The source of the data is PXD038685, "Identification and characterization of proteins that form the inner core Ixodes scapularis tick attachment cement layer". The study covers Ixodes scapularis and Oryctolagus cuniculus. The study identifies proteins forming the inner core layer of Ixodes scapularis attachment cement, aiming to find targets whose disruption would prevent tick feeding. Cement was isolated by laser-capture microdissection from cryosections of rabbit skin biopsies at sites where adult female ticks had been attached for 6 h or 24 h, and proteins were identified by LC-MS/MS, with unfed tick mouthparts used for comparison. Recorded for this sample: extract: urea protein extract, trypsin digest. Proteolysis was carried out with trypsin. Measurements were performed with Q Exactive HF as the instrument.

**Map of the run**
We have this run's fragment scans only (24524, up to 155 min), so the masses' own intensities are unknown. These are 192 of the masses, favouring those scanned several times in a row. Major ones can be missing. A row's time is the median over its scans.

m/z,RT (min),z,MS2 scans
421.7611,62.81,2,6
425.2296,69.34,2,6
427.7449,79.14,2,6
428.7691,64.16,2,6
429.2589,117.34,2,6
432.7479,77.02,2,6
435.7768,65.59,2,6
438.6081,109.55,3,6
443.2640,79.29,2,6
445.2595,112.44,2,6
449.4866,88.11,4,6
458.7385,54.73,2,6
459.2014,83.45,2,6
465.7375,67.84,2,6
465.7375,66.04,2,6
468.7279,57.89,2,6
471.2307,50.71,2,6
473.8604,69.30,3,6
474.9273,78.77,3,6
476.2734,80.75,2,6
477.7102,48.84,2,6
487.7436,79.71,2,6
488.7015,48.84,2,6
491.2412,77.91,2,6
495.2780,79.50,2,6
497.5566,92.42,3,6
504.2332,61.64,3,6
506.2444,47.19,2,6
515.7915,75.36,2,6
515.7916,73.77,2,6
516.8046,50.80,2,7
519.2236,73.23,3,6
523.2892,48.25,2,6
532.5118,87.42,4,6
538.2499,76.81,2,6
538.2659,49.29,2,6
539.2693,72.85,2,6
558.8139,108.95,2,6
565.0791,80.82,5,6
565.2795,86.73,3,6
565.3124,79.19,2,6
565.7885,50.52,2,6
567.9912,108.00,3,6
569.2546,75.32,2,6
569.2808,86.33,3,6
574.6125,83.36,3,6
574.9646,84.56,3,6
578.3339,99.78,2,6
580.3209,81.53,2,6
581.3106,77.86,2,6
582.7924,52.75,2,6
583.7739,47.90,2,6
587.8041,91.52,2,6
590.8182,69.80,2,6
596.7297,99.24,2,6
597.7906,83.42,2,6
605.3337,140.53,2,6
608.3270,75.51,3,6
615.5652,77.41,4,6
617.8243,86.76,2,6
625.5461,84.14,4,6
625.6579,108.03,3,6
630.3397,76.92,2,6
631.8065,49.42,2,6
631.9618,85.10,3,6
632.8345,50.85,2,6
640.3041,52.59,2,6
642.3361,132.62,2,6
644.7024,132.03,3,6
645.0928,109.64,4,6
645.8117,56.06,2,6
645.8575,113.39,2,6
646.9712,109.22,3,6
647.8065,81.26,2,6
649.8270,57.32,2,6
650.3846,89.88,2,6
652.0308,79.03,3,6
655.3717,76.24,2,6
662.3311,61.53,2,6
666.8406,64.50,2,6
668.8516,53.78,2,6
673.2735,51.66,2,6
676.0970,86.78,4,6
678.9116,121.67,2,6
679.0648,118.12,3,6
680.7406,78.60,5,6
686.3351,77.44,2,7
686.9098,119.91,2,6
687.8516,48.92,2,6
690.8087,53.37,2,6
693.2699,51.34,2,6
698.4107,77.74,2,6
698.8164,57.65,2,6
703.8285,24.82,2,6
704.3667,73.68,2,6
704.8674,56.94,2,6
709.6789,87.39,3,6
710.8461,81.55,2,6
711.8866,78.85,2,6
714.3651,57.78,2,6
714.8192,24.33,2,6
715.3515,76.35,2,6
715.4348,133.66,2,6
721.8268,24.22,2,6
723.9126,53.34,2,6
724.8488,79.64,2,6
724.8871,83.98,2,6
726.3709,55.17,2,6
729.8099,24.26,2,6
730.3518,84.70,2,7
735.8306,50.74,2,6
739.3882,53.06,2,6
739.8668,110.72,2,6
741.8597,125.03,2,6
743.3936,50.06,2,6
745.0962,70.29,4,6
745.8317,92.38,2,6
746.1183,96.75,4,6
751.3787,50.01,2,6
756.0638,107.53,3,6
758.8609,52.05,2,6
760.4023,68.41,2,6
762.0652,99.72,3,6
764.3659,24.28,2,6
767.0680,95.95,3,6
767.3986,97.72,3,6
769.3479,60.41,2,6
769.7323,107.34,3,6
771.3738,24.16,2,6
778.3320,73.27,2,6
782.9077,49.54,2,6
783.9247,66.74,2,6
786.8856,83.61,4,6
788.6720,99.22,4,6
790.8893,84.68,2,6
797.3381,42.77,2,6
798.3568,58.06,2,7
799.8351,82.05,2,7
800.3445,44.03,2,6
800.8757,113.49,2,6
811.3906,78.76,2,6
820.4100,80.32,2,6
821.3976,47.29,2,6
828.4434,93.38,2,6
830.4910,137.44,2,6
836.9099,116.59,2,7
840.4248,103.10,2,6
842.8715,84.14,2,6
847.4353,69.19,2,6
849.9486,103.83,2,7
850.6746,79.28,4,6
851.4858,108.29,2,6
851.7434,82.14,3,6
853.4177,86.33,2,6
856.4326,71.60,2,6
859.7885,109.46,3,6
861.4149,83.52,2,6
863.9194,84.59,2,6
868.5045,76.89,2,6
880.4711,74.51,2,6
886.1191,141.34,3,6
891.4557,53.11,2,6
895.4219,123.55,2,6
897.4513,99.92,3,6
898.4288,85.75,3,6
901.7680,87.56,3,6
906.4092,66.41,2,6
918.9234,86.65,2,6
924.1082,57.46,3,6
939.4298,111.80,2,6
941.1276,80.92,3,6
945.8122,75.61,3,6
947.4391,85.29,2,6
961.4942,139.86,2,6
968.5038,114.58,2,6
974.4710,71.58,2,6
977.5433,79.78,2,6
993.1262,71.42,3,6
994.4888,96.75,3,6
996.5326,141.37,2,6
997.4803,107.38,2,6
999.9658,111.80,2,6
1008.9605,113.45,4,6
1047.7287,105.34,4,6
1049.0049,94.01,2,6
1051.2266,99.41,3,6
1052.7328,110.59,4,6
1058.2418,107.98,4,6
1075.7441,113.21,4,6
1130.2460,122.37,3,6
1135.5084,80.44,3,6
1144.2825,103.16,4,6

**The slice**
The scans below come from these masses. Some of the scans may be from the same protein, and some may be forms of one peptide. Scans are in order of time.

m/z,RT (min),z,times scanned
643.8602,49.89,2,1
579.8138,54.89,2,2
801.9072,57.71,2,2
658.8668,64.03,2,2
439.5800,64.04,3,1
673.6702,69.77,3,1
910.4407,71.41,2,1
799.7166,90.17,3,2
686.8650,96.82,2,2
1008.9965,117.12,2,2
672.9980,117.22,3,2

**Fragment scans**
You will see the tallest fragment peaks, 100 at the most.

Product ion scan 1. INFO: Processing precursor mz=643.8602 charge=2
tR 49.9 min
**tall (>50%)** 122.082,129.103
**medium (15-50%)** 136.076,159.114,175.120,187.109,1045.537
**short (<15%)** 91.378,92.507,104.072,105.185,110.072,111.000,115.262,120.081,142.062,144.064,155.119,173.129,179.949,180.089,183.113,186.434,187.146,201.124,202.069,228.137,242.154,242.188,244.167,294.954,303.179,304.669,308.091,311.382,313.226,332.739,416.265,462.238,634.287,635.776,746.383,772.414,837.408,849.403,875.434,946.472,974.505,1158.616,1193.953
Leading candidate: KLAVENSELQR (0.99)
Peaks accounted for:
1045.537 → y9
175.120 → y1
416.265 → y3
875.434 → y7
1158.616 → y10
242.188 → b2
974.505 → y8
746.383 → y6
313.226 → b3
303.179 → y2

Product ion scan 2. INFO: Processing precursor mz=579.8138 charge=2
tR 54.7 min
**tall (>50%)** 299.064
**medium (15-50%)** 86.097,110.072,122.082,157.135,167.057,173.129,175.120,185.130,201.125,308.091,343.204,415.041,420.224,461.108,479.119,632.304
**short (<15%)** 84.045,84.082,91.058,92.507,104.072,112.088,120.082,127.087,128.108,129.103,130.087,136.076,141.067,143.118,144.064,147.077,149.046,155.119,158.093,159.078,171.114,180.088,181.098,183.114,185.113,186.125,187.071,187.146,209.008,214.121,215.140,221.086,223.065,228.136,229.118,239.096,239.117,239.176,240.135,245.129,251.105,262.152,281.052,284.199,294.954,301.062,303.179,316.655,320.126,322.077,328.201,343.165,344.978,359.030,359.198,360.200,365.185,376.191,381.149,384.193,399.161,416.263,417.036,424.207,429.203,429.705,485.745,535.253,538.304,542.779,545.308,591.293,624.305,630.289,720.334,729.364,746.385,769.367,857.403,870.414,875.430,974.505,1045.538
Compared with scan 1, the neutral mass is about 128.09 Da lighter. Recurring here: scan 1's y1, y2, y3, y6, y7, y8 and y9. Shifted by that mass: scan 1's b3 to 185.130 (b2 here).
Leading candidate: LAVENSELQR (0.99)
Peaks accounted for:
86.097 → immonium L/I
185.130 → b2
157.135 → a2
175.120 → y1
746.385 → y6
875.430 → y7
416.263 → y3
974.505 → y8
284.199 → b3
303.179 → y2
545.308 → y4
365.185 → y6-NH3++
429.705 → y7-NH3++
729.364 → y6-NH3
84.045 → immonium E-H2O
158.093 → y1-NH3
343.165 → internal VEN
1045.538 → y9
112.088 → immonium R-NH3

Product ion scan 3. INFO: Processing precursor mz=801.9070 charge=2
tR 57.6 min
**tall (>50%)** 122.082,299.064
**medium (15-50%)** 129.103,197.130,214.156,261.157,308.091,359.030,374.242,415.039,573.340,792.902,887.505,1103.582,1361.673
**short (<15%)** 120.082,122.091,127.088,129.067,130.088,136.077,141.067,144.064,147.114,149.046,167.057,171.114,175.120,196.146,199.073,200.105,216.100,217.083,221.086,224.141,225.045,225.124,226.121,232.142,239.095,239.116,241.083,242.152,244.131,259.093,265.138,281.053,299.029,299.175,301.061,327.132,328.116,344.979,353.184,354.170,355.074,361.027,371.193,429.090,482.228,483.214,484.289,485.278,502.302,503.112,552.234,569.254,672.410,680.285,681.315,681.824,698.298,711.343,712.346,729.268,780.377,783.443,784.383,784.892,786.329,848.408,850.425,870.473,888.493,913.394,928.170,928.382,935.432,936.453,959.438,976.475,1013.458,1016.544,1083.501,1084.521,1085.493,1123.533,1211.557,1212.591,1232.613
Leading candidate: QLEESESQVAQLNK (0.99)
Peaks accounted for:
573.340 → y5
261.157 → y2
792.902 → prec-H2O++
214.156 → a2
1103.582 → y10
129.103 → y1-H2O
374.242 → y3
887.505 → y8
1361.673 → y12
354.170 → b3-NH3
225.124 → b2-NH3
1232.613 → y11
1016.544 → y9
672.410 → y6
483.214 → b4-NH3
502.302 → y4
242.152 → b2
147.114 → y1
913.394 → b8-H2O
485.278 → y4-NH3
224.141 → b2-H2O
244.131 → y2-NH3
1083.501 → b10-H2O
130.088 → y1-NH3
1013.458 → b9-NH3
482.228 → b4-H2O
371.193 → b3
1211.557 → b11-H2O
783.443 → y7-NH3
698.298 → b6-H2O
569.254 → b5-H2O
870.473 → y8-NH3
484.289 → y4-H2O
299.175 → internal QVA
353.184 → b3-H2O
786.329 → b7-NH3

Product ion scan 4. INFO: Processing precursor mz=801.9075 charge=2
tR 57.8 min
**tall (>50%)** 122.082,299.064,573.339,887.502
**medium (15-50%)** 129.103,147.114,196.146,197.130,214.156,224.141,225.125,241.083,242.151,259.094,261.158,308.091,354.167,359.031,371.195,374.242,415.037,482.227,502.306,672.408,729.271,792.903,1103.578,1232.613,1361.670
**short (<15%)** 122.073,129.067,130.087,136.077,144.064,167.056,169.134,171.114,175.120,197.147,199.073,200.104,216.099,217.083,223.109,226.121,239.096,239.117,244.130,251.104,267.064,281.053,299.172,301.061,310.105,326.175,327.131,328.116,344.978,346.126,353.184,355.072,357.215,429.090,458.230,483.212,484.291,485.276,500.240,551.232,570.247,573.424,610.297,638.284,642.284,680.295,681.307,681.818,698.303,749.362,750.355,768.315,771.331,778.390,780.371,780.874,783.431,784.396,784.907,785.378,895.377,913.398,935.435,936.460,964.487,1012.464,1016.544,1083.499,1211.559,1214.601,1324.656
Same precursor as scan 3 and at about the same time. Shared peaks include scan 3's y4, y5, y6, y8, y9, y10, y11 and y12.
Leading candidate: QLEESESQVAQLNK (0.99)
Peaks accounted for:
573.339 → y5
887.502 → y8
792.903 → prec-H2O++
214.156 → a2
261.158 → y2
374.242 → y3
1103.578 → y10
225.125 → b2-NH3
672.408 → y6
1361.670 → y12
129.103 → y1-H2O
259.094 → internal EE
241.083 → internal EE-H2O
224.141 → b2-H2O
242.151 → b2
1232.613 → y11
371.195 → b3
502.306 → y4
354.167 → b3-NH3
482.227 → b4-H2O
147.114 → y1
483.212 → b4-NH3
485.276 → y4-NH3
353.184 → b3-H2O
328.116 → internal EES-H2O
1012.464 → b9-H2O
1016.544 → y9
1211.559 → b11-H2O
130.087 → y1-NH3
1083.499 → b10-H2O
913.398 → b8-H2O
570.247 → b5-NH3
200.104 → internal AQ
244.130 → y2-NH3
217.083 → internal ES
484.291 → y4-H2O
199.073 → internal ES-H2O
216.099 → internal SQ
1324.656 → b12-H2O
698.303 → b6-H2O
1214.601 → y11-H2O
500.240 → b4
299.172 → internal QVA
357.215 → y3-NH3
171.114 → internal VA
346.126 → internal EES

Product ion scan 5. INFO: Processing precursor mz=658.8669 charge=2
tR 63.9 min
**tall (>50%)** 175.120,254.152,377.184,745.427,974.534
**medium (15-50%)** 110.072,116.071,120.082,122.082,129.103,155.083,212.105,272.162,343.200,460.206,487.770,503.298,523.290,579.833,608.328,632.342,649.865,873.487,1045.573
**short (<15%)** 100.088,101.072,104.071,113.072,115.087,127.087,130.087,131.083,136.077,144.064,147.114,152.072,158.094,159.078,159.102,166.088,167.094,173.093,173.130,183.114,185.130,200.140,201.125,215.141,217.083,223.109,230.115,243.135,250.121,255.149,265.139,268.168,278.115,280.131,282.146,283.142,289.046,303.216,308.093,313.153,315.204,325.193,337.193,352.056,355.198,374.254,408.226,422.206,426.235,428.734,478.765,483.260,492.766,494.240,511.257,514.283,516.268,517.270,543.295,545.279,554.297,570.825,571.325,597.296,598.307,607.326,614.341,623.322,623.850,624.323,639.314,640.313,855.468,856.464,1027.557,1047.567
Leading candidate: ASLATQLEEAKR (0.99)
Peaks accounted for:
254.152 → b3-H2O
745.427 → y6
974.534 → y8
175.120 → y1
632.342 → y5
873.487 → y7
1045.573 → y9
272.162 → b3
503.298 → y4
487.770 → y8++
212.105 → internal TQ-H2O
523.290 → y9++
579.833 → y10++
155.083 → internal AT-H2O
343.200 → b4
649.865 → prec-H2O++
230.115 → internal TQ
374.254 → y3
514.283 → y9-H2O++
856.464 → y7-NH3
173.130 → internal SL-CO
101.072 → immonium Q
201.125 → internal SL
159.078 → b2
173.093 → internal AT
1027.557 → y9-H2O
303.216 → y2
855.468 → y7-H2O
183.114 → internal SL-H2O
315.204 → a4
158.094 → y1-NH3
478.765 → y8-H2O++
428.734 → y7-NH3++
571.325 → y10-NH3++
614.341 → y11-H2O++
554.297 → b6-H2O
185.130 → internal LA
200.140 → internal AK
426.235 → b5-H2O
570.825 → y10-H2O++
215.141 → internal LE-CO
243.135 → internal LE
325.193 → b4-H2O
131.083 → a2

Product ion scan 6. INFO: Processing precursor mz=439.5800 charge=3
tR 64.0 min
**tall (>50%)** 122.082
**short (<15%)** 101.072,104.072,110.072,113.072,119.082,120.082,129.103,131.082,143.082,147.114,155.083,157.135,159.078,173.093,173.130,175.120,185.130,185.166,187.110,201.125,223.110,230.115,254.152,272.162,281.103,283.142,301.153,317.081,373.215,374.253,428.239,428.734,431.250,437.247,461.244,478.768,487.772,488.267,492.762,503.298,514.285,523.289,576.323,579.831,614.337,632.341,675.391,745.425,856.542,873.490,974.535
The same neutral mass as scan 5, at another charge and at about the same time. The peaks in common include scan 5's y4, y5, y6, y7, y8, y8++, y9++ and y10++.
Leading candidate: ASLATQLEEAKR (0.99)
Peaks accounted for:
745.425 → y6
632.341 → y5
523.289 → y9++
487.772 → y8++
131.082 → a2
175.120 → y1
159.078 → b2
514.285 → y9-H2O++
503.298 → y4
254.152 → b3-H2O
428.734 → y7-NH3++
101.072 → immonium Q
873.490 → y7
428.239 → y7-H2O++
374.253 → y3
579.831 → y10++
478.768 → y8-H2O++
974.535 → y8
614.337 → y5-H2O
437.247 → y7++
272.162 → b3
373.215 → y6++
301.153 → internal ATQ
283.142 → internal ATQ-H2O

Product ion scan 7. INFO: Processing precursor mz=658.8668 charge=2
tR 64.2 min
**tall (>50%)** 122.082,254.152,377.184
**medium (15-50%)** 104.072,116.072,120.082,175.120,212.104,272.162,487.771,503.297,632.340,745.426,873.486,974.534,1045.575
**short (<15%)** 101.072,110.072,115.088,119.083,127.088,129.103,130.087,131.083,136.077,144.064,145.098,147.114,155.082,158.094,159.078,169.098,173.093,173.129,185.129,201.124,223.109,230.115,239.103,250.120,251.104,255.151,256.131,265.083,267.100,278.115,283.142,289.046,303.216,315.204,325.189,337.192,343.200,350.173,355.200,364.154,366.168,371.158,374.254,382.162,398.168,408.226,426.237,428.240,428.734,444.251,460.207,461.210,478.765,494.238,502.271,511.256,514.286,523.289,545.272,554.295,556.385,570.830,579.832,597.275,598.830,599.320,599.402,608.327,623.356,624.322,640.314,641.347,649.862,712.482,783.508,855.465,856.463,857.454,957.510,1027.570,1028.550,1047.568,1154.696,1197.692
Same precursor as scan 5 and at about the same time. The peaks in common include that scan's y5, y6, y7, y8, y8++, y9, y9++ and y10++.
Leading candidate: ASLATQLEEAKR (0.99)
Peaks accounted for:
254.152 → b3-H2O
974.534 → y8
745.426 → y6
632.340 → y5
175.120 → y1
1045.575 → y9
873.486 → y7
272.162 → b3
212.104 → internal TQ-H2O
503.297 → y4
487.771 → y8++
523.289 → y9++
155.082 → internal AT-H2O
649.862 → prec-H2O++
374.254 → y3
343.200 → b4
579.832 → y10++
514.286 → y9-H2O++
230.115 → internal TQ
856.463 → y7-NH3
173.129 → internal SL-CO
201.124 → internal SL
173.093 → internal AT
159.078 → b2
101.072 → immonium Q
185.129 → internal LA
1027.570 → y9-H2O
131.083 → a2
428.734 → y7-NH3++
570.830 → y10-H2O++
554.295 → b6-H2O
426.237 → b5-H2O
303.216 → y2
158.094 → y1-NH3
315.204 → a4
1028.550 → y9-NH3
478.765 → y8-H2O++
957.510 → y8-NH3
444.251 → b5
428.240 → y7-H2O++
325.189 → b4-H2O
145.098 → internal AT-CO

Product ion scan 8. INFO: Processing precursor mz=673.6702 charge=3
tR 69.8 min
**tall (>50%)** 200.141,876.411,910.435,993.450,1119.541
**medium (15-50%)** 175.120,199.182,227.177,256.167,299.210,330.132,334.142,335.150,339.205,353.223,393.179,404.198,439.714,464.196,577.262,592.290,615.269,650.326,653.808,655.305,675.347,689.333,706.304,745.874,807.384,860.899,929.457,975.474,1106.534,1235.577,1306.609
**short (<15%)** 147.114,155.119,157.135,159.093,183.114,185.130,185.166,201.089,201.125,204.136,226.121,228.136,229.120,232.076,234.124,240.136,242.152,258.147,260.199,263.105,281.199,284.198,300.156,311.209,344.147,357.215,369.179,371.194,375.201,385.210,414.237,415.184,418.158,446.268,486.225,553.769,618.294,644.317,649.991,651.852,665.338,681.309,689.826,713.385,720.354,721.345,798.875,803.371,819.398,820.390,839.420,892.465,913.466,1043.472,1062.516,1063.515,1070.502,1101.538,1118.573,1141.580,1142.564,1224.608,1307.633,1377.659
Leading candidate: AKVDDLAAELDASQKEC[Carbamidomethyl]R (0.99)
Peaks accounted for:
910.435 → y16++
200.141 → b2
993.450 → y8
335.150 → y2
860.899 → y15++
1106.534 → y9
404.198 → y6++
175.120 → y1
807.384 → y6
1306.609 → y11
592.290 → y4
1235.577 → y10
299.210 → b3
439.714 → y7++
330.132 → internal VDD
653.808 → y11++
464.196 → y3
745.874 → y13++
256.167 → internal LAA
689.333 → y12++
650.326 → b13++
414.237 → b4
240.136 → internal KE-H2O
281.199 → b3-H2O
415.184 → internal DDLA
720.354 → y5
713.385 → b7
553.769 → y9++
201.125 → internal DL-CO
344.147 → internal DDL
913.466 → b9
183.114 → b2-NH3
371.194 → internal DLAA
649.991 → y17+++
618.294 → y10++
185.130 → internal LA
229.120 → internal DL
157.135 → internal LA-CO
258.147 → internal KE
1141.580 → b11
201.089 → internal AE
385.210 → internal LAAE
1377.659 → y12
300.156 → internal DLA
Likely interfering peptide: ILGSVGIESDAER/2 at m/z 673.36, with b2 227.177, b3 284.198, y3 375.201, y5 577.262, y6 706.304, y8 876.411, y9 975.474, y10 1062.516, y11 1119.541

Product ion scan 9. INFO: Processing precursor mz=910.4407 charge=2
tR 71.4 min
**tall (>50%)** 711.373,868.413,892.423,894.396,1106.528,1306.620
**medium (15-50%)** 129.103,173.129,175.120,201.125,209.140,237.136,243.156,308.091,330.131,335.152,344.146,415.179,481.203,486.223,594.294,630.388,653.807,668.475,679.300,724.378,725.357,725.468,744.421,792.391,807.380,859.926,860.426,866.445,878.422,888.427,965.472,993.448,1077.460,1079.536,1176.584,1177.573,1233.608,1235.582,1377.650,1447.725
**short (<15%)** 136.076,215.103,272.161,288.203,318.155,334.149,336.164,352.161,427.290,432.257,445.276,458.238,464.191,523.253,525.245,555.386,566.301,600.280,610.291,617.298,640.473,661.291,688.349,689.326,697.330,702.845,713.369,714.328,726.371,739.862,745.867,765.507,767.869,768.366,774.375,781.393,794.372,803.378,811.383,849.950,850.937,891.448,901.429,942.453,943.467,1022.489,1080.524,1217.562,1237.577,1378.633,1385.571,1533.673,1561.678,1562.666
Relative to scan 8, the neutral mass is about 199.12 Da lighter. Shared peaks include scan 8's y8, y9, y10, y11, y11++, y12, y12++ and y13++. Moved by the same mass: that scan's b9 to 714.328 (b7 here), b11 to 942.453 (b9 here).
Leading candidate: VDDLAAELDASQKEC[Carbamidomethyl]R (0.90)
Peaks accounted for:
1106.528 → y9
1306.620 → y11
878.422 → y7
1235.582 → y10
993.448 → y8
330.131 → b3
175.120 → y1
335.152 → y2
1377.650 → y12
807.380 → y6
344.146 → internal DDL
653.807 → y11++
942.453 → b9
794.372 → y14-H2O++
745.867 → y13++
464.191 → y3
901.429 → prec-H2O++
1217.562 → y10-H2O
803.378 → y14++
215.103 → b2
714.328 → b7
689.326 → y12++

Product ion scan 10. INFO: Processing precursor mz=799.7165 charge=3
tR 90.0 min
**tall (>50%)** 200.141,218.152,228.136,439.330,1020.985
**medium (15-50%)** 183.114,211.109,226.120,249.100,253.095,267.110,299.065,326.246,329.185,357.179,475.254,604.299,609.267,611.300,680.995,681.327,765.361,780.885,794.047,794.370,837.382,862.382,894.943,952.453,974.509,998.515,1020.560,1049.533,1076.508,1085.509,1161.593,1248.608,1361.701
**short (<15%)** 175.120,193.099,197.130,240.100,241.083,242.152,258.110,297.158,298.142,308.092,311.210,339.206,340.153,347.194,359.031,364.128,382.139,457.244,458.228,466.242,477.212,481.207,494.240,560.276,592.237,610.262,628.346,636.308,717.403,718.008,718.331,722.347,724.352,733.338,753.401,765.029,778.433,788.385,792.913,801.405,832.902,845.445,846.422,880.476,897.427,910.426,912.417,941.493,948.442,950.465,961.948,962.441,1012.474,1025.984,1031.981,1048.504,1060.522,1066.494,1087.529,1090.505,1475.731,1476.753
Leading candidate: NLEHDLDNLRESVEEEQEAK (0.99)
Peaks accounted for:
200.141 → a2
218.152 → y2
1020.985 → y17++
228.136 → b2
952.453 → y16++
1085.509 → y18++
357.179 → b3
780.885 → y13++
894.943 → y15++
681.327 → y17+++ isotope
837.382 → b7
609.267 → b5
794.047 → prec-NH3+++
329.185 → a3
211.109 → b2-NH3
862.382 → y7
475.254 → y4
604.299 → y5
680.995 → y17+++
1076.508 → y18-H2O++
249.100 → internal EH-H2O
253.095 → internal HD
267.110 → internal EH
481.207 → internal HDLD
494.240 → b4
733.338 → y6
897.427 → b15++
592.237 → b5-NH3
347.194 → y3
258.110 → internal EQ
1012.474 → y17-NH3++
340.153 → b3-NH3
458.228 → y4-NH3
832.902 → b14++
961.948 → b16++
382.139 → internal EHD
1025.984 → b17++
477.212 → b4-NH3
240.100 → internal EQ-H2O
364.128 → internal EHD-H2O
466.242 → a4
1090.505 → b18++
722.347 → b6
457.244 → y4-H2O

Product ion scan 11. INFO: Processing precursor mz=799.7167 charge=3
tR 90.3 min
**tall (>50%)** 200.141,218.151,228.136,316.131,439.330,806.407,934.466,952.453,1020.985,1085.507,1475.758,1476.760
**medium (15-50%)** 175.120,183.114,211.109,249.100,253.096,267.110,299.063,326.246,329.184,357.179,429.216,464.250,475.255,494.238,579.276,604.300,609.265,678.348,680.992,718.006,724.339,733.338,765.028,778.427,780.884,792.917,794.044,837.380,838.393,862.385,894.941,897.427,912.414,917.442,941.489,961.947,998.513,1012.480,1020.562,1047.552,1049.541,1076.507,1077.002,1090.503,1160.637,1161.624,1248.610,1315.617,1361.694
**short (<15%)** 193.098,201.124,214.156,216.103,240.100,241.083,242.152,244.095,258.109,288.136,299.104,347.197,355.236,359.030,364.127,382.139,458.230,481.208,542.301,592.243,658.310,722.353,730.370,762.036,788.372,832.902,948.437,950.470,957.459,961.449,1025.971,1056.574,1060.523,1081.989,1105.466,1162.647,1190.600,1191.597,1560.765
The same precursor as scan 10 and at about the same time. The peaks in common include scan 10's y6, y7, y13++, y15++, y16++, y17++, y17+++ and y18++.
Leading candidate: NLEHDLDNLRESVEEEQEAK (0.99)
Peaks accounted for:
200.141 → a2
1020.985 → y17++
952.453 → y16++
218.151 → y2
228.136 → b2
1085.507 → y18++
894.941 → y15++
780.884 → y13++
680.992 → y17+++
357.179 → b3
794.044 → prec-NH3+++
1077.002 → y18-NH3++
837.380 → b7
838.393 → y14++
475.255 → y4
1090.503 → b18++
961.947 → b16++
733.338 → y6
1012.480 → y17-NH3++
604.300 → y5
862.385 → y7
609.265 → b5
1076.507 → y18-H2O++
329.184 → a3
211.109 → b2-NH3
897.427 → b15++
1315.617 → y11-H2O
494.238 → b4
592.243 → b5-NH3
658.310 → y11-H2O++
481.208 → internal HDLD
1025.971 → b17++
832.902 → b14++
458.230 → y4-NH3
347.197 → y3
201.124 → y2-NH3
722.353 → b6
1081.989 → b18-NH3++
364.127 → internal EHD-H2O
1560.765 → y13
382.139 → internal EHD
961.449 → y8

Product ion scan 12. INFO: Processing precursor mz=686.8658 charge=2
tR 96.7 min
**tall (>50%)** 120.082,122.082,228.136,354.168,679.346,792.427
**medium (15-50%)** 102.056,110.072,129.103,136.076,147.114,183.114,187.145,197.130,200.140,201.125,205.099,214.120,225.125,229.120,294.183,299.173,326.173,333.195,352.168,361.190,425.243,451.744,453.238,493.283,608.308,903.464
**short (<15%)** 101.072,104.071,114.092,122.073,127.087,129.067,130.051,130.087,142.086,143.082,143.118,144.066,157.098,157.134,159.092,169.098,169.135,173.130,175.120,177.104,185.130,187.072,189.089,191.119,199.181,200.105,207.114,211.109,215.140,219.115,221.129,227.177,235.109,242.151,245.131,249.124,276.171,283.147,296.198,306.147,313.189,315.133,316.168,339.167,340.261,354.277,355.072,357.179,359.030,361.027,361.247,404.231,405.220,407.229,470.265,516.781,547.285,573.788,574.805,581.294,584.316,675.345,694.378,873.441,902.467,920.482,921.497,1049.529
Leading candidate: [Gln->pyro-Glu]-QLEVQLADAQFK (0.99)
Peaks accounted for:
354.168 → b3
679.346 → y6
228.136 → internal VQ
792.427 → y7
120.082 → immonium F
225.125 → b2
197.130 → a2
453.238 → b4
102.056 → immonium E
493.283 → y4
294.183 → y2
129.103 → y1-H2O
608.308 → y5
201.125 → internal EV-CO
425.243 → a4
147.114 → y1
903.464 → y8-NH3
229.120 → internal EV
451.744 → y8-H2O++
200.140 → internal VQ-CO
326.173 → a3
130.087 → y1-NH3
694.378 → b6
211.109 → internal EV-H2O
920.482 → y8
101.072 → immonium Q
581.294 → b5
405.220 → y3-NH3
339.167 → internal EVQ-H2O
187.072 → internal AD
242.151 → internal QL
157.134 → internal LA-CO
207.114 → b2-H2O
315.133 → internal DAQ
404.231 → y3-H2O
276.171 → y2-H2O
574.805 → y10++
200.105 → internal AQ
313.189 → internal QLA
185.130 → internal LA
357.179 → internal EVQ
470.265 → internal LEVQ

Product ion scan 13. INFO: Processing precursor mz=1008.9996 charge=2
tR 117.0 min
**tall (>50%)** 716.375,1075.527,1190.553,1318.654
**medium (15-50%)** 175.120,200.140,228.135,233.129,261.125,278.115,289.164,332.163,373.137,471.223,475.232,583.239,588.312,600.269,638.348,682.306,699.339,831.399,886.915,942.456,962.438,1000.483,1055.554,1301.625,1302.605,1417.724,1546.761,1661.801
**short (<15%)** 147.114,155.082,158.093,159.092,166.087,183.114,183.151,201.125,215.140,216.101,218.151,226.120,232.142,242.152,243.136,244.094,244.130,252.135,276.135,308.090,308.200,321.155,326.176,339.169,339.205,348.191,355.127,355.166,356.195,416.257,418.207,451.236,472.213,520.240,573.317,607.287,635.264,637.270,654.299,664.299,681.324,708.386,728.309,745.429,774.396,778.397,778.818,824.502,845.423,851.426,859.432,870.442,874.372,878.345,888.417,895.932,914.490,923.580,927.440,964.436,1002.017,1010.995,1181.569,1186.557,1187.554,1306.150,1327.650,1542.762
Leading candidate: NLQDEVKDLMDQLGEGGR (0.90)
Peaks accounted for:
716.375 → y7
1318.654 → y12
1190.553 → y11
1075.527 → y10
962.438 → y9
289.164 → y3
831.399 → y8
1000.483 → prec-NH3++
475.232 → y5
200.140 → a2
1417.724 → y13
600.269 → b5
699.339 → b6
1661.801 → y15
942.456 → b8
373.137 → internal QDE
682.306 → b6-NH3
1301.625 → b11
228.135 → b2
588.312 → y6
175.120 → y1
1546.761 → y14
1055.554 → b9
886.915 → y16-NH3++
583.239 → b5-NH3
471.223 → b4
244.094 → internal QD
356.195 → b3
232.142 → y2
339.169 → b3-NH3
1542.762 → b13
242.152 → internal LQ
681.324 → b6-H2O
418.207 → y4
355.127 → internal QDE-H2O
158.093 → y1-NH3
216.101 → internal QD-CO
244.130 → internal KD

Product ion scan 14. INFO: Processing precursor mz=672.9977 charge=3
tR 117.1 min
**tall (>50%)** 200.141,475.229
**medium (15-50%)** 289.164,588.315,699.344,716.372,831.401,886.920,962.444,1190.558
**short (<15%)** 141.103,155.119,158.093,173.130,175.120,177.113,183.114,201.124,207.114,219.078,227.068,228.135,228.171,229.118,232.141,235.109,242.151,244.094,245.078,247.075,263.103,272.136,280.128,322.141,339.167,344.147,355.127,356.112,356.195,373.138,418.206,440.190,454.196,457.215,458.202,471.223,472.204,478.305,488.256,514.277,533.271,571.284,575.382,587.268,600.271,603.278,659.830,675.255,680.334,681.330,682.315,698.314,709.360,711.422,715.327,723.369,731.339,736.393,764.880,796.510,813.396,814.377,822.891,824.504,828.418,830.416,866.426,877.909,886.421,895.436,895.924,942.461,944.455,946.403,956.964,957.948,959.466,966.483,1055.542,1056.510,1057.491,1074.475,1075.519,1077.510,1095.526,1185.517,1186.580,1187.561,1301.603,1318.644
The same neutral mass as scan 13, at another charge and at about the same time. Shared peaks include that scan's y5, y6, y7, y8, y9, y10, y11 and y12.
Leading candidate: NLQDEVKDLMDQLGEGGR (0.99)
Peaks accounted for:
475.229 → y5
200.141 → a2
831.401 → y8
588.315 → y6
716.372 → y7
289.164 → y3
699.344 → b6
886.920 → y16-NH3++
962.444 → y9
1190.558 → y11
228.135 → b2
942.461 → b8
1075.519 → y10
244.094 → internal QD
418.206 → y4
886.421 → y16-H2O++
1055.542 → b9
356.195 → b3
175.120 → y1
895.436 → y16++
659.830 → y12++
373.138 → internal QDE
709.360 → y13++
245.078 → internal DE
1318.644 → y12
682.315 → b6-NH3
272.136 → y3-NH3
201.124 → internal EV-CO
681.330 → b6-H2O
454.196 → b4-NH3
339.167 → b3-NH3
488.256 → internal KDLM
458.202 → y5-NH3
814.377 → y8-NH3
158.093 → y1-NH3
1301.603 → b11
242.151 → internal LQ
227.068 → internal DE-H2O
813.396 → y8-H2O
587.268 → y11-NH3++
571.284 → y6-NH3
472.204 → internal QDEV
247.075 → internal MD
355.127 → internal QDE-H2O
715.327 → b12++
764.880 → y14-H2O++
471.223 → b4
232.141 → y2
822.891 → y15-NH3++
600.271 → b5
344.147 → internal DEV
457.215 → y5-H2O
228.171 → internal VK
1186.580 → b10
229.118 → internal EV

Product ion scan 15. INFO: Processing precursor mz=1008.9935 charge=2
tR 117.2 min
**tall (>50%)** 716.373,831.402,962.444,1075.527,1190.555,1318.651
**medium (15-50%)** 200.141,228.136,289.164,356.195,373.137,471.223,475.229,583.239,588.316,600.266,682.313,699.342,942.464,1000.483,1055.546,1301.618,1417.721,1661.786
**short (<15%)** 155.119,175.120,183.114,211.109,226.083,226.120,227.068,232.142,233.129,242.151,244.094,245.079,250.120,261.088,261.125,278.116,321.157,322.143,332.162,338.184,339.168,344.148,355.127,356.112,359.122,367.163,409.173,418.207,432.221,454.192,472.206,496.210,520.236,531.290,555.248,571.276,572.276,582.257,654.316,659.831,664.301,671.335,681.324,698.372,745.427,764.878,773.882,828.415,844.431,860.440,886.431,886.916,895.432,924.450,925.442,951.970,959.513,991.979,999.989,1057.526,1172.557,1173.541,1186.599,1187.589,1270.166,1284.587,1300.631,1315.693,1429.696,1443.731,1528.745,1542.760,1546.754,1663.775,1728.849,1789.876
The same neutral mass as scan 14, in a different charge state and at about the same time. The peaks in common include that scan's y7, y8, y9, y10, y11, y12, y12++ and y16++.
Leading candidate: NLQDEVKDLMDQLGEGGR (0.99)
Peaks accounted for:
716.373 → y7
1190.555 → y11
1318.651 → y12
1075.527 → y10
831.402 → y8
962.444 → y9
475.229 → y5
1000.483 → prec-NH3++
289.164 → y3
1417.721 → y13
699.342 → b6
1301.618 → b11
200.141 → a2
1661.786 → y15
942.464 → b8
588.316 → y6
600.266 → b5
682.313 → b6-NH3
583.239 → b5-NH3
228.136 → b2
356.195 → b3
471.223 → b4
1055.546 → b9
373.137 → internal QDE
1546.754 → y14
886.916 → y16-NH3++
244.094 → internal QD
454.192 → b4-NH3
472.206 → internal QDEV
886.431 → y16-H2O++
999.989 → prec-H2O++
175.120 → y1
951.970 → y17++
773.882 → y14++
895.432 → y16++
418.207 → y4
339.168 → b3-NH3
232.142 → y2
572.276 → a5
681.324 → b6-H2O
1542.760 → b13
582.257 → b5-H2O
245.079 → internal DE
355.127 → internal QDE-H2O
924.450 → b8-H2O
1528.745 → y14-H2O
1057.526 → y10-H2O
659.831 → y12++
242.151 → internal LQ
1284.587 → b11-NH3
764.878 → y14-H2O++
1300.631 → y12-H2O
344.148 → internal DEV
227.068 → internal DE-H2O
338.184 → b3-H2O
211.109 → b2-NH3

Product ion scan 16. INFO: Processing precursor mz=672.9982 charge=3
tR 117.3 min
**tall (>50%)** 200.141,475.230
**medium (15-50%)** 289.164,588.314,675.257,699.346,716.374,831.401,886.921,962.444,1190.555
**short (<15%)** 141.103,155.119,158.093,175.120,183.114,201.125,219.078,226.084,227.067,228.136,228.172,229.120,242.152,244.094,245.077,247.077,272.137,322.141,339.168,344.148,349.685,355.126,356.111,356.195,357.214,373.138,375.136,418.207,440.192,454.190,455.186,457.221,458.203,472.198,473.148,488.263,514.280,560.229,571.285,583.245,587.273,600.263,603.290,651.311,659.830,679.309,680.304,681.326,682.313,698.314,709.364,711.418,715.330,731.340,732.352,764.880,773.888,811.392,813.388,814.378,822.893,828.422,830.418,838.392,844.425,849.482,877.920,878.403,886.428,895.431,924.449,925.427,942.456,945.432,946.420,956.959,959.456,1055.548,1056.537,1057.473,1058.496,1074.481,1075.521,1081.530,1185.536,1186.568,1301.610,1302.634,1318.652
Same neutral mass as scan 15, at another charge and at about the same time. Shared peaks include scan 15's y8, y9, y10, y11, y12, y12++, y14++ and y16++.
Leading candidate: NLQDEVKDLMDQLGEGGR (0.99)
Peaks accounted for:
475.230 → y5
200.141 → a2
831.401 → y8
588.314 → y6
289.164 → y3
716.374 → y7
699.346 → y7-NH3
886.921 → y16-NH3++
962.444 → y9
1190.555 → y11
228.136 → b2
1075.521 → y10
942.456 → b8
244.094 → internal QD
356.195 → b3
1055.548 → b9
418.207 → y4
895.431 → y16++
886.428 → y16-H2O++
659.830 → y12++
1318.652 → y12
175.120 → y1
373.138 → internal QDE
245.077 → internal DE
709.364 → y13++
814.378 → y8-NH3
682.313 → b6-NH3
458.203 → y5-NH3
764.880 → y14-H2O++
158.093 → y1-NH3
1301.610 → b11
813.388 → y8-H2O
339.168 → b3-NH3
201.125 → internal EV-CO
349.685 → y7-H2O++
773.888 → y14++
227.067 → internal DE-H2O
272.137 → y3-NH3
1058.496 → y10-NH3
600.263 → b5
681.326 → b6-H2O
457.221 → y5-H2O
242.152 → internal LQ
355.126 → internal QDE-H2O
925.427 → b8-NH3
344.148 → internal DEV
571.285 → y6-NH3
651.311 → b11++
247.077 → internal MD
924.449 → b8-H2O
587.273 → y11-NH3++
357.214 → internal EVK
375.136 → internal MDQ
229.120 → internal EV
228.172 → internal VK
583.245 → b5-NH3
822.893 → y15-NH3++

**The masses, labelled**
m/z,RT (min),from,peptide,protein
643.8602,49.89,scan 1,KLAVENSELQR,Putative myosin class i heavy chain (A0A4D5S0C3)
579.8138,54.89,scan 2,LAVENSELQR,Putative myosin class i heavy chain (A0A4D5S0C3)
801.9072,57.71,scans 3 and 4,QLEESESQVAQLNK,Putative myosin class i heavy chain (A0A4D5S0C3)
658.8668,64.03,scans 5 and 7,ASLATQLEEAKR,Putative myosin class i heavy chain (A0A4D5S0C3)
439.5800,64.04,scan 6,ASLATQLEEAKR,Putative myosin class i heavy chain (A0A4D5S0C3)
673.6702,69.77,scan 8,AKVDDLAAELDASQKEC[Carbamidomethyl]R,Putative myosin class i heavy chain (A0A4D5S0C3)
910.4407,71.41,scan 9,VDDLAAELDASQKEC[Carbamidomethyl]R,Putative myosin class i heavy chain (A0A4D5S0C3)
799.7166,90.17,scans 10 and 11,NLEHDLDNLRESVEEEQEAK,Putative myosin class i heavy chain (A0A4D5S0C3)
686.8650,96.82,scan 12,[Gln->pyro-Glu]-QLEVQLADAQFK,Putative myosin class i heavy chain (A0A4D5S0C3)
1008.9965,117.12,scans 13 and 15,NLQDEVKDLMDQLGEGGR,Putative myosin class i heavy chain (A0A4D5S0C3)
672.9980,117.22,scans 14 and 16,NLQDEVKDLMDQLGEGGR,Putative myosin class i heavy chain (A0A4D5S0C3)

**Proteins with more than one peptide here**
- Scans 1, 2, 3, 4, 5, 6, 7, 8, 9, 10, 11, 12, 13, 14, 15 and 16: 9 peptides of Putative myosin class i heavy chain (A0A4D5S0C3). These scans cover residues 1246-1257, 1274-1298, 1301-1312, 1330-1349, 1453-1470 and 1499-1516 of its 1939 residues.